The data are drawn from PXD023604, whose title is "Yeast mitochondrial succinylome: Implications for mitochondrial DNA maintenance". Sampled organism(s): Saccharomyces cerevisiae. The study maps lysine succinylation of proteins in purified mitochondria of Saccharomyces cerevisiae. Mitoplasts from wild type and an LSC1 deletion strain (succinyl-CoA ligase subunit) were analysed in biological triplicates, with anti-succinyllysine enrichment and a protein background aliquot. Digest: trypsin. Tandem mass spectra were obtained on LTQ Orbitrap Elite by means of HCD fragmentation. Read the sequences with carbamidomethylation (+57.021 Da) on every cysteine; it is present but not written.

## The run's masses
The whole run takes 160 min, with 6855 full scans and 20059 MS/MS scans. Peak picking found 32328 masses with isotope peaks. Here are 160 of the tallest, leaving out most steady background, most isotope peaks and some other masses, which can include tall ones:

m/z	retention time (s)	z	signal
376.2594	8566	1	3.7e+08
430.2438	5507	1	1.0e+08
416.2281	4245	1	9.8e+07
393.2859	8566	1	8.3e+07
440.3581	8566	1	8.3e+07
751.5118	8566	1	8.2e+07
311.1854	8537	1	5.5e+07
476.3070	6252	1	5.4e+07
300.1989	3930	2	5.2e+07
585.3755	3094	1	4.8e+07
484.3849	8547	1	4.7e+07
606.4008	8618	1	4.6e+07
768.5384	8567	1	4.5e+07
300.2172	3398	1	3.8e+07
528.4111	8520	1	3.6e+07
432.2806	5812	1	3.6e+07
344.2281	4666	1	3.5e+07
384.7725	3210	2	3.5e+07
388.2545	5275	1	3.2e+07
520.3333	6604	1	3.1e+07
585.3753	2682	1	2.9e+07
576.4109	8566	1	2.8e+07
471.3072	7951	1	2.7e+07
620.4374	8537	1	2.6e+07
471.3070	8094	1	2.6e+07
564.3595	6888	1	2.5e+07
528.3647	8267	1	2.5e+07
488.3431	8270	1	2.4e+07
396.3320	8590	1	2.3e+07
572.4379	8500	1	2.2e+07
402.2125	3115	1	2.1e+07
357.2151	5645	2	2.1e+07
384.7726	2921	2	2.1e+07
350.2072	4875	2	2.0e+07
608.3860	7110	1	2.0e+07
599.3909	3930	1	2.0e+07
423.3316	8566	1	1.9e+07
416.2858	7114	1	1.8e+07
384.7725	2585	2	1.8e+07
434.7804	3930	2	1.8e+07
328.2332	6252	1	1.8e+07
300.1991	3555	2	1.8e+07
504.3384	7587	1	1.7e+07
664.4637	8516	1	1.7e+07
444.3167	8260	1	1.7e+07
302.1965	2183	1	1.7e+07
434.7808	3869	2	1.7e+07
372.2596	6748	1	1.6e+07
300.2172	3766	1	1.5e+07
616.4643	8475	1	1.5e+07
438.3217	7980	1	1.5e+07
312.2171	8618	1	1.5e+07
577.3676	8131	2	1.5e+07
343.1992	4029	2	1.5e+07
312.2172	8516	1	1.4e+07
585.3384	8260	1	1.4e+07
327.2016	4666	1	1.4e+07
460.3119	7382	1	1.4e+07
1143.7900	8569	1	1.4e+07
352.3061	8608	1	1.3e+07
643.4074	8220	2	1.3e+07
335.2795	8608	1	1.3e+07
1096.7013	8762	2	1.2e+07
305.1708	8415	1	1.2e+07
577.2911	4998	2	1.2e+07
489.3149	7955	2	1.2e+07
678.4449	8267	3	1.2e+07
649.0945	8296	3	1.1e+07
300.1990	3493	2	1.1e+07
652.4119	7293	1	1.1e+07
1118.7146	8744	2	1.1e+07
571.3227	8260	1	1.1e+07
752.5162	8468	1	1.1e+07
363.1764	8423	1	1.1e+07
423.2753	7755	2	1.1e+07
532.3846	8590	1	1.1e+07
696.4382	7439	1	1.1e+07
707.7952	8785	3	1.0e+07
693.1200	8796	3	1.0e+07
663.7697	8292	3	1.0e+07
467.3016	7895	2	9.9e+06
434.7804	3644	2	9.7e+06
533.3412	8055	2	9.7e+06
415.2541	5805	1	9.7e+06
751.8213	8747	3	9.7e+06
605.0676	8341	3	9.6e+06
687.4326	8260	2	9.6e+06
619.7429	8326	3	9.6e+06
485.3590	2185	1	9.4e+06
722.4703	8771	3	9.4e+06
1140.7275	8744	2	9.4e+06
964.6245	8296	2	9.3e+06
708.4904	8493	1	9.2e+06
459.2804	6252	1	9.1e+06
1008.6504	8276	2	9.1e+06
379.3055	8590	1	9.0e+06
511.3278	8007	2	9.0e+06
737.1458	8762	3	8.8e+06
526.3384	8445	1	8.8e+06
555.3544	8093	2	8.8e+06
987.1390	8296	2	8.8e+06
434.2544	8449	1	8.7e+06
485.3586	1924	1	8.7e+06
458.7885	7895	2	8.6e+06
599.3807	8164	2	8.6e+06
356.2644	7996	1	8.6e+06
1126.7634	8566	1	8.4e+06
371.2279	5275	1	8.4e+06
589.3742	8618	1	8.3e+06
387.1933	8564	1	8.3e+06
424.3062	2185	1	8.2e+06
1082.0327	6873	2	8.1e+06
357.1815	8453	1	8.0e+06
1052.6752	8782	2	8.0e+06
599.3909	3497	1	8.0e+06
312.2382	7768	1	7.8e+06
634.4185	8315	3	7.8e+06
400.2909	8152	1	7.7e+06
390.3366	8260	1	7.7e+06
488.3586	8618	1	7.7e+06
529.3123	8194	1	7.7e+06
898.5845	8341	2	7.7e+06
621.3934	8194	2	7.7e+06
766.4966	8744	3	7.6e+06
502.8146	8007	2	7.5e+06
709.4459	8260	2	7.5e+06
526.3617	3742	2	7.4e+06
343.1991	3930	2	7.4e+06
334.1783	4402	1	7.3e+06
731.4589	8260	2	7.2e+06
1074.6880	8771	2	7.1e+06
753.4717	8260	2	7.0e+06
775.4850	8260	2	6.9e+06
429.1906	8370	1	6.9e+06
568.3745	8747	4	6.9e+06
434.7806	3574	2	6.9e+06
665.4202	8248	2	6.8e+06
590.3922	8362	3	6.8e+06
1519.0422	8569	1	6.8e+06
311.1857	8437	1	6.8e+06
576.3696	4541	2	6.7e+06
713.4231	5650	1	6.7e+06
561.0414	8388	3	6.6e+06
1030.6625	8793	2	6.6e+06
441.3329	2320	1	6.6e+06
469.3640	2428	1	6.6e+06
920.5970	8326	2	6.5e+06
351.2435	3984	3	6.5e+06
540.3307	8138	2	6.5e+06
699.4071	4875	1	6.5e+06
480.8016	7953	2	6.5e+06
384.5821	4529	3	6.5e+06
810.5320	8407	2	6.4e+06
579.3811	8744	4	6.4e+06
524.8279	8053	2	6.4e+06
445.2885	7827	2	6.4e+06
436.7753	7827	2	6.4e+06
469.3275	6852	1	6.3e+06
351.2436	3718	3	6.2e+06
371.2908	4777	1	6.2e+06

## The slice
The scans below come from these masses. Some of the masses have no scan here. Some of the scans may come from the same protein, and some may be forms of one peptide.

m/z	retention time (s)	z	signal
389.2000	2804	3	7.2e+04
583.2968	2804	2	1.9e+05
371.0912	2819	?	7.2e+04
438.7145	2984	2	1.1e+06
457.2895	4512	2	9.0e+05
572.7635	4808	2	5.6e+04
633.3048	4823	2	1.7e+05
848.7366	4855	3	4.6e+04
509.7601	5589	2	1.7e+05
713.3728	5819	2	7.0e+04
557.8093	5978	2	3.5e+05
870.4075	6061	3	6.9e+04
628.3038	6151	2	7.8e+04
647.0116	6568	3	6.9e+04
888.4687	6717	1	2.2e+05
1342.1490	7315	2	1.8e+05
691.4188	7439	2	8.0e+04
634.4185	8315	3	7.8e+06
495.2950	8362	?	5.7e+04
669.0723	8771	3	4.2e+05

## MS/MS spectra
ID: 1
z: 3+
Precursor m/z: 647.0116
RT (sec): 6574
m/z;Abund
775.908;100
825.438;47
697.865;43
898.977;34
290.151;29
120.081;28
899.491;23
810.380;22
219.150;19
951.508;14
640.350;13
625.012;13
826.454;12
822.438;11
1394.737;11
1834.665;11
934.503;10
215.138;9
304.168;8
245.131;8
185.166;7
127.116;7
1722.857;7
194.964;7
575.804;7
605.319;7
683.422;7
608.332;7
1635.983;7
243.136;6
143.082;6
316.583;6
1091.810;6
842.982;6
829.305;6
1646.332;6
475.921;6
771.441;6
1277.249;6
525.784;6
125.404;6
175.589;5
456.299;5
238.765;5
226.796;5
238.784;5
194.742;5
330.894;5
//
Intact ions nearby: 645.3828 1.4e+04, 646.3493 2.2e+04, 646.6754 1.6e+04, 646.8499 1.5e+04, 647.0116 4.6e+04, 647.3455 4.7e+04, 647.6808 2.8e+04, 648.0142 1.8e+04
Putative peptide: AAFVGVPHEKALELTEK[+100.0160]
Estimated confidence: long shot
Also possible: n/a
Protein: Mitochondrial-processing peptidase subunit alpha (MAS2, P11914), if the peptide is right
Matched peaks:
immonium F 120.081
b2 143.082
int. LT 215.138
int. LE 243.136
b3 290.151
int. FVG 304.168
y11²⁺ 697.865
y13²⁺ 775.908
y14²⁺ 825.438
y15²⁺ 898.977
y16²⁺ 934.503
y11 1394.737

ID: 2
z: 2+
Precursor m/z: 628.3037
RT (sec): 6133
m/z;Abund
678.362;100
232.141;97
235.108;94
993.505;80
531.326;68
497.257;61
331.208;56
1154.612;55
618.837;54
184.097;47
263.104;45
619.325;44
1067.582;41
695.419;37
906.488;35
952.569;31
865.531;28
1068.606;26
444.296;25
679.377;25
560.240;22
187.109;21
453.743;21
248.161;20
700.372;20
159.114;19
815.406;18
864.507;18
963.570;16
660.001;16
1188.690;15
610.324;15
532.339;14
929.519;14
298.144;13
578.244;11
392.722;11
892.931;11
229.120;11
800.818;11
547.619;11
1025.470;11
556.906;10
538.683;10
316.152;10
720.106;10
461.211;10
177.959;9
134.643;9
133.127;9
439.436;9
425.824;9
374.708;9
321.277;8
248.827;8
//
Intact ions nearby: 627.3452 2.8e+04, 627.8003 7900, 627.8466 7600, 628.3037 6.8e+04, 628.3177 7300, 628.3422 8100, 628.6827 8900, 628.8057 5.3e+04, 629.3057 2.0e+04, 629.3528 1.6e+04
Putative peptide: DFSK[+100.0160]M[+15.9949]SIVGR
Estimated confidence: very likely
Also possible: n/a
Protein: Single-stranded DNA-binding protein RIM1, mitochondrial (RIM1, P32445)
Matched peaks:
y2 232.141
a2 235.108
b2 263.104
int. SK[+100.0160] 316.152
y3 331.208
y4 444.296
y7²⁺ 453.743
y8²⁺ 497.257
y5 531.326
b4-H2O 560.240
b4 578.244
y6 678.362
y8 993.505

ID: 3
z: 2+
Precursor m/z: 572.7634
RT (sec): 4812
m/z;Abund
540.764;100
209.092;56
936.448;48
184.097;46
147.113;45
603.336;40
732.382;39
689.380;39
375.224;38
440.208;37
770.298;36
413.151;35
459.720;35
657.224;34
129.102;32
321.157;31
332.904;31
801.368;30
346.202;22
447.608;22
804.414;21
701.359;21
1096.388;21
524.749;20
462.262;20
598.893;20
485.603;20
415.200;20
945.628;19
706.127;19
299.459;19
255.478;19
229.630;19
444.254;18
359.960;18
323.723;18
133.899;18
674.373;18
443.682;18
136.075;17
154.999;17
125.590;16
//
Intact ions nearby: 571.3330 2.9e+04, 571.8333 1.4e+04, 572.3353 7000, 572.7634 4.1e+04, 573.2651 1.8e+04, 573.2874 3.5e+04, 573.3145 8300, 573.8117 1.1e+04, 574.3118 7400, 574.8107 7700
Putative peptide: [-17.0265]-QPGM[+15.9949]EDLK[+100.0160]K
Estimated confidence: near certain
Also possible: n/a
Protein: Protein FMP16, mitochondrial (FMP16, Q12497)
Matched peaks:
y1-H2O 129.102
y1 147.113
b2 209.092
y2 375.224
b4 413.151
y6²⁺ 440.208
y7-H2O²⁺ 459.720
p-CH4SO²⁺ 540.764
y4 603.336
b6 657.224
y5 732.382
b7 770.298
y7 936.448

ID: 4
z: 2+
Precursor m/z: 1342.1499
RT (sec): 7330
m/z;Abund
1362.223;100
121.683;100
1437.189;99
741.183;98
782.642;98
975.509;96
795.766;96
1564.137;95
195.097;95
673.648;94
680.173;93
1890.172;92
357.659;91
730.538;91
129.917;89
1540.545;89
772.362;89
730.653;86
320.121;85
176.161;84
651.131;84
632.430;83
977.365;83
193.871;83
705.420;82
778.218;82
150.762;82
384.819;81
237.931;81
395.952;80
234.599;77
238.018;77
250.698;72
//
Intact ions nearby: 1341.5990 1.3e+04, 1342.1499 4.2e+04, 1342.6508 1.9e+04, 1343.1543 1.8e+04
Putative peptide: unassigned

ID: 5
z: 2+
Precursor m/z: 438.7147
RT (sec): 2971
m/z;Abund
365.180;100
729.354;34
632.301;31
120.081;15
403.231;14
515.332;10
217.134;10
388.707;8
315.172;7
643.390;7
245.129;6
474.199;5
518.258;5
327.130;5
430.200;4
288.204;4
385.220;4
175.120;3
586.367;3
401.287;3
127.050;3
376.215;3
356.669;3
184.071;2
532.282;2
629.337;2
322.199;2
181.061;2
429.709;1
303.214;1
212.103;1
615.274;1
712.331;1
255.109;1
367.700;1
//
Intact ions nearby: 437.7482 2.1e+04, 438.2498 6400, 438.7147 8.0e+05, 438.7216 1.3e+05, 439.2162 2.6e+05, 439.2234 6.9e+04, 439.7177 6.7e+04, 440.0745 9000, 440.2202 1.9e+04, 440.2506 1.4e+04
Putative peptide: PNFDDIR
Estimated confidence: likely
Also possible: n/a
Protein: Multisite-specific tRNA:(cytosine-C(5))-methyltransferase (NCL1, P38205), if the peptide is right
Matched peaks:
immonium F 120.081
y1 175.120
b2 212.103
y2 288.204
y3-H2O 385.220
y3 403.231
p-H2O²⁺ 429.709
p-NH3²⁺ 430.200
b4 474.199
y4 518.258

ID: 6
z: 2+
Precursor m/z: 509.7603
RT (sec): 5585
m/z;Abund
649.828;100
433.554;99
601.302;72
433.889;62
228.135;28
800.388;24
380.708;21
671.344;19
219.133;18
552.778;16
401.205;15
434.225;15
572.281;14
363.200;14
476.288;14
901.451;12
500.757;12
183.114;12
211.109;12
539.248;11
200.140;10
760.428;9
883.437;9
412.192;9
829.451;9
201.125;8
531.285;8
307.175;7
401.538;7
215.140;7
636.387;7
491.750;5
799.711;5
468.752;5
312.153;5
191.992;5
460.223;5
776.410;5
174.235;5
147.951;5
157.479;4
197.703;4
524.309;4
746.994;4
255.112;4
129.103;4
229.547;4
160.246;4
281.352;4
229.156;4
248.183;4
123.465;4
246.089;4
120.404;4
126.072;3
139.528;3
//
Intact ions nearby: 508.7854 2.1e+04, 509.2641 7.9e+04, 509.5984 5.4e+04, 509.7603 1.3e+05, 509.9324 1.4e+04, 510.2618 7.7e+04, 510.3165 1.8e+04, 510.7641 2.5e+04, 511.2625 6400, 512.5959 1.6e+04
Putative peptide: unknown

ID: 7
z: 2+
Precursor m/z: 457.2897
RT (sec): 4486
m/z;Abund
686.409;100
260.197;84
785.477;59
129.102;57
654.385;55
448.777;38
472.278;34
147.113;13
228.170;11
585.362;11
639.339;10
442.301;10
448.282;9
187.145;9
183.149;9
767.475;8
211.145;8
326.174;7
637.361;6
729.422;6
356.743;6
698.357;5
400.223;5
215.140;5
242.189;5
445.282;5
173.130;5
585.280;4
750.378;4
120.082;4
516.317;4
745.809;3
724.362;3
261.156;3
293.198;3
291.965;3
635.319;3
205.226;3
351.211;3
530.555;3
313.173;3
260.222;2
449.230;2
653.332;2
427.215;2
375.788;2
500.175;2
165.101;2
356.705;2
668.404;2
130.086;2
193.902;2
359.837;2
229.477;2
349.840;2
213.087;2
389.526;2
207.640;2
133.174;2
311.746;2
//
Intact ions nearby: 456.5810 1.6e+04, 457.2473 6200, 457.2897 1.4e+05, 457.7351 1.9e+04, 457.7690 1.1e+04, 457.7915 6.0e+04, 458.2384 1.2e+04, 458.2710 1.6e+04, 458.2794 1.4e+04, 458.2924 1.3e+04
Putative peptide: no confident match

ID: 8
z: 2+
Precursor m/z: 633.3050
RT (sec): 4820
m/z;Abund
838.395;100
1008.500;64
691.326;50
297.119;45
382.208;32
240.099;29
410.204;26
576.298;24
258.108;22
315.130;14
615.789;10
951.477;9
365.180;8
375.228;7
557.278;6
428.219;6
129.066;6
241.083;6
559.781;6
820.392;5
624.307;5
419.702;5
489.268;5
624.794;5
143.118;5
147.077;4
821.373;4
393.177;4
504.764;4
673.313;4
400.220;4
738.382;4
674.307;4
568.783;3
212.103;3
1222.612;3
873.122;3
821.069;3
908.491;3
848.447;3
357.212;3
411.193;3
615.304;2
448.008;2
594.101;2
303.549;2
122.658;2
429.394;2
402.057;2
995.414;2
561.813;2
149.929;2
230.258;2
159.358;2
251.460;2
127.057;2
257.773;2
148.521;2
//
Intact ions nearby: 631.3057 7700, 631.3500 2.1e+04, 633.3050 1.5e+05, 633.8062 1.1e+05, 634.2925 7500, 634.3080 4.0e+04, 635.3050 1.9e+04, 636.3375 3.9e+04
Putative peptide: EQGLFDSNK[+100.0160]K
Estimated confidence: toss-up
Also possible: EQGLFDSNKK[+100.0160] (toss-up)
Protein: Protein FMP16, mitochondrial (FMP16, Q12497)
Matched peaks, assuming the first:
b2-H2O 240.099
b2-NH3 241.083
b2 258.108
b3-H2O 297.119
b3 315.130
y2-H2O 357.212
y2 375.228
a4 400.220
b4-H2O 410.204
y6²⁺ 419.702
b4 428.219
y3 489.268
b5-H2O 557.278
y9-H2O²⁺ 559.781
y9²⁺ 568.783
y4 576.298
p-NH3²⁺ 624.794
y5-H2O 673.313
y5 691.326
y6-H2O 820.392
y6-NH3 821.373
y6 838.395
y7 951.477
y8 1008.500

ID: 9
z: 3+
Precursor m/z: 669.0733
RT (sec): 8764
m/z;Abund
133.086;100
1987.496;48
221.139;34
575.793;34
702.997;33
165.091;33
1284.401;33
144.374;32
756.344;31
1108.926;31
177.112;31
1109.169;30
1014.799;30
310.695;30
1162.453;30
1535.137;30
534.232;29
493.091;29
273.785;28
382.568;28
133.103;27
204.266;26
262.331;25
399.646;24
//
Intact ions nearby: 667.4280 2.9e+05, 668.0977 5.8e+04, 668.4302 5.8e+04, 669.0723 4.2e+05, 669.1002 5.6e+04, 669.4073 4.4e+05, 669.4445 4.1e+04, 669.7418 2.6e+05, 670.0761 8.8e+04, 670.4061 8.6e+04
Putative peptide: no confident match

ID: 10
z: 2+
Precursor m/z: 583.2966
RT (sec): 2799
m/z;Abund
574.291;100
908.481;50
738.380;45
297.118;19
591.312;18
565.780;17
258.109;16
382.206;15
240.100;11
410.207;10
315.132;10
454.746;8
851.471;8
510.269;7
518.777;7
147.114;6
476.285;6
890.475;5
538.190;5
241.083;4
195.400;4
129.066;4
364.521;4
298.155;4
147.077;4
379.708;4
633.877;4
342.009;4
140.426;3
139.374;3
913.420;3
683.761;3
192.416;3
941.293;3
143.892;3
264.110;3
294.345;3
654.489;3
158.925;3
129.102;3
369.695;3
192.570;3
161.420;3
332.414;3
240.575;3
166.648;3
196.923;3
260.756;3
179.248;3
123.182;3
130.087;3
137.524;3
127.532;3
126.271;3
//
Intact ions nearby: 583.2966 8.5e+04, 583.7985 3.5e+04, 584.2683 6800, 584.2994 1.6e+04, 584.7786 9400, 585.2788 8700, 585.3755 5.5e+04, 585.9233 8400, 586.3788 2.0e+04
Putative peptide: EQGLFDSNKK
Estimated confidence: near certain
Also possible: n/a
Protein: Protein FMP16, mitochondrial (FMP16, Q12497)
Matched peaks:
y1-H2O 129.102
y1-NH3 130.087
y1 147.114
b2-H2O 240.100
b2-NH3 241.083
b2 258.109
b3-H2O 297.118
b3 315.132
y6²⁺ 369.695
b4-H2O 410.207
y8²⁺ 454.746
y4 476.285
y9-NH3²⁺ 510.269
y9²⁺ 518.777
p-H2O²⁺ 574.291
y5 591.312
y6 738.380
y7 851.471
y8-H2O 890.475
y8 908.481

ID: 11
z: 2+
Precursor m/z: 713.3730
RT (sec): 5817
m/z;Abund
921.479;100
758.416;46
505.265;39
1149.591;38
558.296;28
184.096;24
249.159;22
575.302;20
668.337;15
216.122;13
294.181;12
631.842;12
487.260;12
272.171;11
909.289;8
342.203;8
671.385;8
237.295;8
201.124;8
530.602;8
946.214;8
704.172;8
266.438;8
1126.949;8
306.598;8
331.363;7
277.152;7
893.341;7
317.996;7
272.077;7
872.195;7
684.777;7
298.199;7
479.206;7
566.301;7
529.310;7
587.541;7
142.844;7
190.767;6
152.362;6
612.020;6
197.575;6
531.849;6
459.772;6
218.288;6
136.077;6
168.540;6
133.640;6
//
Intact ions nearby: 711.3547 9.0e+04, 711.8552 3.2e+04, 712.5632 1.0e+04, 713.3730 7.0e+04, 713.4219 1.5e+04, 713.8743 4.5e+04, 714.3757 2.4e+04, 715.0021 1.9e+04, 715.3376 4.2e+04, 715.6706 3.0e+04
Putative peptide: YLK[+100.0160]YSIASQPR
Estimated confidence: near certain
Also possible: n/a
Protein: Single-stranded DNA-binding protein RIM1, mitochondrial (RIM1, P32445)
Matched peaks:
immonium Y 136.077
int. SI 201.124
a2 249.159
y2 272.171
b2 277.152
int. LK[+100.0160] 342.203
y4 487.260
b3 505.265
y5 558.296
y9-H2O²⁺ 566.301
y9²⁺ 575.302
y10²⁺ 631.842
b4 668.337
y6 671.385
y7 758.416
y8 921.479
y9 1149.591

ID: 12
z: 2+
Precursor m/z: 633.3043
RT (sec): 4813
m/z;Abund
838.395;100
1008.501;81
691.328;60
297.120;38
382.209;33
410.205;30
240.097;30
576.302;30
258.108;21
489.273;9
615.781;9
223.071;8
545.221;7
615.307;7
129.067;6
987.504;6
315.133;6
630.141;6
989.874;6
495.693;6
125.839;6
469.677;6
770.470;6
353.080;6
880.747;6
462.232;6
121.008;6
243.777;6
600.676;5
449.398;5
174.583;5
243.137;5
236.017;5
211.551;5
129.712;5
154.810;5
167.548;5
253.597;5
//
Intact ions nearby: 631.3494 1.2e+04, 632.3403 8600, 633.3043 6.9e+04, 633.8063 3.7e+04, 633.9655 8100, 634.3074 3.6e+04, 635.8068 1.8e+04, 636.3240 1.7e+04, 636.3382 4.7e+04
Relative to scan 10, the neutral mass is about 100.02 Da heavier. Recurring here: that scan's b2 and b3. Moved by the same mass: that scan's y4 to 576.302, y5 to 691.328, y6 to 838.395, y8 to 1008.501.
Putative peptide: EQGLFDSNK[+100.0160]K
Estimated confidence: likely
Also possible: EQGLFDSNKK[+100.0160] (long shot)
Protein: Protein FMP16, mitochondrial (FMP16, Q12497)
Matched peaks, assuming the first:
b2-H2O 240.097
b2 258.108
b3-H2O 297.120
b3 315.133
b4-H2O 410.205
y3 489.273
int. DSNK[+100.0160] 545.221
y4 576.302
y5 691.328
y6 838.395
y8 1008.501

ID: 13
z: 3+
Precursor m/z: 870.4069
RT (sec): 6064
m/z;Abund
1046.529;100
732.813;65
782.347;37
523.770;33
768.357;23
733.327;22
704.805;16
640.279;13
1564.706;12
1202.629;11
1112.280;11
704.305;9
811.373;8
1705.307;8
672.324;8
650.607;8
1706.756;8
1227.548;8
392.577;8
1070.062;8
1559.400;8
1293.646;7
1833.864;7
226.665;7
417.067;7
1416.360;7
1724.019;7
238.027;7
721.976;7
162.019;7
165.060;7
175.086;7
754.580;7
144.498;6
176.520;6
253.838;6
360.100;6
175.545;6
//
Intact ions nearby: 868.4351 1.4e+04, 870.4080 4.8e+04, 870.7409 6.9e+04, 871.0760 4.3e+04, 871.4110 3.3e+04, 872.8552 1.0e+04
Putative peptide: GNKCINLM[+15.9949]VCK[+100.0160]EDTHELLYR
Estimated confidence: toss-up
Also possible: GNK[+100.0160]CINLM[+15.9949]VCKEDTHELLYR (long shot)
Protein: Multisite-specific tRNA:(cytosine-C(5))-methyltransferase (NCL1, P38205), if the peptide is right
Matched peaks, assuming the first:
b9²⁺ 523.770
b12²⁺ 782.347
b9 1046.529

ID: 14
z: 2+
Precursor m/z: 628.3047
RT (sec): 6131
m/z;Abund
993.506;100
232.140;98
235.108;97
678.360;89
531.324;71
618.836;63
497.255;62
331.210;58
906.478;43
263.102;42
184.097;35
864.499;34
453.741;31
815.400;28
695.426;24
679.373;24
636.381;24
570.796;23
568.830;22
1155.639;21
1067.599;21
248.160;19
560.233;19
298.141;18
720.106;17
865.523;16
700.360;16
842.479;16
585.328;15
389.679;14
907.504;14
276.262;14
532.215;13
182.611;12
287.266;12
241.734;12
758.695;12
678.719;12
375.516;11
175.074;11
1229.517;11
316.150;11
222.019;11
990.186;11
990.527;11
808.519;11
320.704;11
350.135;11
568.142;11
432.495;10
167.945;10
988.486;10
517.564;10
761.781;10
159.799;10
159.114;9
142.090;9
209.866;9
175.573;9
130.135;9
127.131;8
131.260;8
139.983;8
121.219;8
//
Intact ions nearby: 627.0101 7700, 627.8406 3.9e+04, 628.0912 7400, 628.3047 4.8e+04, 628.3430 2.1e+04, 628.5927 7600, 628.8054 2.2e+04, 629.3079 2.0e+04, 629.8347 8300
Same precursor as scan 2 and at about the same time. Recurring here: that scan's b2, y2, y3, y5, y6, y7²⁺, y8 and y8²⁺.
Putative peptide: DFSK[+100.0160]M[+15.9949]SIVGR
Estimated confidence: very likely
Also possible: n/a
Protein: Single-stranded DNA-binding protein RIM1, mitochondrial (RIM1, P32445)
Matched peaks:
y2 232.140
a2 235.108
b2 263.102
int. SK[+100.0160]-H2O 298.141
int. SK[+100.0160] 316.150
y3 331.210
b3 350.135
y7²⁺ 453.741
y8²⁺ 497.255
y5 531.324
b4-H2O 560.233
y9²⁺ 570.796
y6 678.360
y7-CH4SO 842.479
y7 906.478
y8 993.506

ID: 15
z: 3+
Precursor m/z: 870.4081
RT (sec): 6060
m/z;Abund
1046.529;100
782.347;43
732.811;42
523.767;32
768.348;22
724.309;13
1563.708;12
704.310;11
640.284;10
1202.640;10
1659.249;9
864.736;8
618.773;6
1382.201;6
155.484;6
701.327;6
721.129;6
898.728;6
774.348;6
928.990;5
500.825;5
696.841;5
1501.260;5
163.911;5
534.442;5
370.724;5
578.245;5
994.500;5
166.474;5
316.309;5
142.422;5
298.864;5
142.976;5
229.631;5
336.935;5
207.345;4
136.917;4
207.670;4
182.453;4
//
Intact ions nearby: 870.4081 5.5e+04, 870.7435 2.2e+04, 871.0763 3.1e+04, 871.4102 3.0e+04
Putative peptide: GNKCINLM[+15.9949]VCK[+100.0160]EDTHELLYR
Estimated confidence: toss-up
Also possible: n/a
Protein: Multisite-specific tRNA:(cytosine-C(5))-methyltransferase (NCL1, P38205), if the peptide is right
Matched peaks:
b9²⁺ 523.767
b12²⁺ 782.347
p-NH3³⁺ 864.736
b9 1046.529
b12 1563.708

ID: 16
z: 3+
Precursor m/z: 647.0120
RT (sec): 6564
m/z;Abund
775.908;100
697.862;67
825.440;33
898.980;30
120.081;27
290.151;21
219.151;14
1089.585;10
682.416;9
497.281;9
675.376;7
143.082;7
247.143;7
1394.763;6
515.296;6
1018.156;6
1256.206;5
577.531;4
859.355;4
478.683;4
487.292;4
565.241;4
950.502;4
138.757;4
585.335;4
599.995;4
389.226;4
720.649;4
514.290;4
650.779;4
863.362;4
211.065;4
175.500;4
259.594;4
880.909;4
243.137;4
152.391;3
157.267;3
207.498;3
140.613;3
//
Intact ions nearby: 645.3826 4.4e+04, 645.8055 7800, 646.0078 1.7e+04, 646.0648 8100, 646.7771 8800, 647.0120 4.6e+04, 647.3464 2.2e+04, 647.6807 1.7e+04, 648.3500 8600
Putative peptide: AAFVGVPHEKALELTEK[+100.0160]
Estimated confidence: toss-up
Also possible: n/a
Protein: Mitochondrial-processing peptidase subunit alpha (MAS2, P11914), if the peptide is right
Matched peaks:
immonium F 120.081
b2 143.082
int. FV-CO 219.151
int. LE 243.137
int. FV 247.143
b3 290.151
b4 389.226
b13²⁺ 675.376
y11²⁺ 697.862
y13²⁺ 775.908
y14²⁺ 825.440
y15²⁺ 898.980
b11-H2O 1089.585

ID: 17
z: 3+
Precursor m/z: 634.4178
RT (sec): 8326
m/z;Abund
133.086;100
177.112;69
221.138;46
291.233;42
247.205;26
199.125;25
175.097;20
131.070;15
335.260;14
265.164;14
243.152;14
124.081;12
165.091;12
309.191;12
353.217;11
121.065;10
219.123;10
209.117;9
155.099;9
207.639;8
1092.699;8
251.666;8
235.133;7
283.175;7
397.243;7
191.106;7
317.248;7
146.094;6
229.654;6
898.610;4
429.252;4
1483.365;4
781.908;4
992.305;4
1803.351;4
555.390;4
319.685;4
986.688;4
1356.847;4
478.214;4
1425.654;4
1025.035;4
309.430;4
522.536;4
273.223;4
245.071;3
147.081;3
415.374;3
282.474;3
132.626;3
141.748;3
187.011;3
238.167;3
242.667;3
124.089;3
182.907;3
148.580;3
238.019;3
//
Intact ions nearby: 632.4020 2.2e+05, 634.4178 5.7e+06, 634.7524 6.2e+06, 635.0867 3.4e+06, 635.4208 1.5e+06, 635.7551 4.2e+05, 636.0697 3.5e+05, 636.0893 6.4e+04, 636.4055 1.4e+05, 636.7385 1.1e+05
Putative peptide: no reliable match

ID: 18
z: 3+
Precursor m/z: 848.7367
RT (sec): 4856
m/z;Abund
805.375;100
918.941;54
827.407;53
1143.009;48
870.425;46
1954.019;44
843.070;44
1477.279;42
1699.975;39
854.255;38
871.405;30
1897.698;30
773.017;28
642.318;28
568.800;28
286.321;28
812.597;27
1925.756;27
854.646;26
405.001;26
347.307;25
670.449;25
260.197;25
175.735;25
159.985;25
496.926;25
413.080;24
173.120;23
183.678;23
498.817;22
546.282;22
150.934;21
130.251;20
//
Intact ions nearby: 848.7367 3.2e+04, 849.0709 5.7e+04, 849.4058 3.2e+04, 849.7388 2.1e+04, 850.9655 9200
Putative peptide: unknown

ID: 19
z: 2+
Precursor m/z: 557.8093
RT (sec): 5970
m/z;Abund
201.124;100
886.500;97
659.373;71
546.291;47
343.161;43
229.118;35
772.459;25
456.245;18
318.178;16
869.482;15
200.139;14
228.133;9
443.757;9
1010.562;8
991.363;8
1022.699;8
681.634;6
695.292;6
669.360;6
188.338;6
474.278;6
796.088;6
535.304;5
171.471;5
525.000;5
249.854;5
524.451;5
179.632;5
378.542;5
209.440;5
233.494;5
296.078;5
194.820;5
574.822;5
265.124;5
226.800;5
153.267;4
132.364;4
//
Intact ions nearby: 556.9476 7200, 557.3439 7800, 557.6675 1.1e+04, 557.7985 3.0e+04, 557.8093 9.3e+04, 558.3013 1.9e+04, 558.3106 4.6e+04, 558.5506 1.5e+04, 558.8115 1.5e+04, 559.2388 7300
Putative peptide: DINLLK[+100.0160]NGK
Estimated confidence: very likely
Also possible: n/a
Protein: Single-stranded DNA-binding protein RIM1, mitochondrial (RIM1, P32445)
Matched peaks:
int. IN-CO 200.139
a2 201.124
int. IN 228.133
b2 229.118
y3 318.178
b3 343.161
y7²⁺ 443.757
b4 456.245
y4 546.291
y5 659.373
y6 772.459
y7-NH3 869.482
y7 886.500

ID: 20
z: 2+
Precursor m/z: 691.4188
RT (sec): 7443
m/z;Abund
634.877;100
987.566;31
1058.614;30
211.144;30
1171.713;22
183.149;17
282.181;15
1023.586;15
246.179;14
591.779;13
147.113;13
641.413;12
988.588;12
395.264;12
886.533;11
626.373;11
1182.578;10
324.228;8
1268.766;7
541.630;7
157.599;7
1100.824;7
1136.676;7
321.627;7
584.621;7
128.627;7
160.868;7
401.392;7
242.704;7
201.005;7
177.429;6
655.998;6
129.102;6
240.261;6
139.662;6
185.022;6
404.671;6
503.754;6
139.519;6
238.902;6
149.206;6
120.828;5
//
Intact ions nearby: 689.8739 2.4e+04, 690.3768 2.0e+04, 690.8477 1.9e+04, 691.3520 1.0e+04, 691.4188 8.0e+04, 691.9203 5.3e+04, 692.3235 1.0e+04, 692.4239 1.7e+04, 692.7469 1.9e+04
Putative peptide: IPLATLK[+100.0160]DAIVK
Estimated confidence: near certain
Also possible: n/a
Protein: Probable alcohol acetyltransferase (IMO32, P53219)
Matched peaks:
y1-H2O 129.102
y1 147.113
a2 183.149
b2 211.144
y2 246.179
int. PLA 282.181
b3 324.228
b4 395.264
y11-NH3²⁺ 626.373
y11²⁺ 634.877
y7 886.533
y8 987.566
b9 1023.586
y9 1058.614
b10 1136.676
y10 1171.713
y11 1268.766

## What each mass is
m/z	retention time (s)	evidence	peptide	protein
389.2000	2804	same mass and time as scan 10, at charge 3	EQGLFDSNKK	FMP16
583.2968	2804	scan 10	EQGLFDSNKK	FMP16
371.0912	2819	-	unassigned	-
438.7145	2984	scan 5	PNFDDIR (uncertain)	NCL1, if the peptide is right
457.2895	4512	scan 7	unassigned	-
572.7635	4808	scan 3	[-17.0265]-QPGM[+15.9949]EDLK[+100.0160]K	FMP16
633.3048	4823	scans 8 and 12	EQGLFDSNK[+100.0160]K (site uncertain)	FMP16
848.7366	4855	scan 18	unassigned	-
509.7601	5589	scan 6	unassigned	-
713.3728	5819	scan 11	YLK[+100.0160]YSIASQPR	RIM1
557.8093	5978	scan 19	DINLLK[+100.0160]NGK	RIM1
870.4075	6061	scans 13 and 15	GNKCINLM[+15.9949]VCK[+100.0160]EDTHELLYR (uncertain)	NCL1, if the peptide is right
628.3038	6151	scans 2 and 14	DFSK[+100.0160]M[+15.9949]SIVGR	RIM1
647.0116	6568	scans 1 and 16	AAFVGVPHEKALELTEK[+100.0160] (only a guess)	MAS2, if the peptide is right
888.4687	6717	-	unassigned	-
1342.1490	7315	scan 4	unassigned	-
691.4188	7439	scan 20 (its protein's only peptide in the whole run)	IPLATLK[+100.0160]DAIVK	IMO32 (rests on one peptide)
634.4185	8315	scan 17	probably a PEG-type polymer or detergent, in a series with steps of C2H4O	-
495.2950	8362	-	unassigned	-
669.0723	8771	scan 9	unassigned	-

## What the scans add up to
- Scans 2, 11, 14 and 19: 3 peptides of Single-stranded DNA-binding protein RIM1, mitochondrial (RIM1, P32445). These scans cover residues 18-27, 43-53 and 112-120 of its 135 residues.
- Scans 3, 8, 10 and 12: 2 peptides of Protein FMP16, mitochondrial (FMP16, Q12497). These scans cover residues 44-53 and 68-76 of its 93 residues.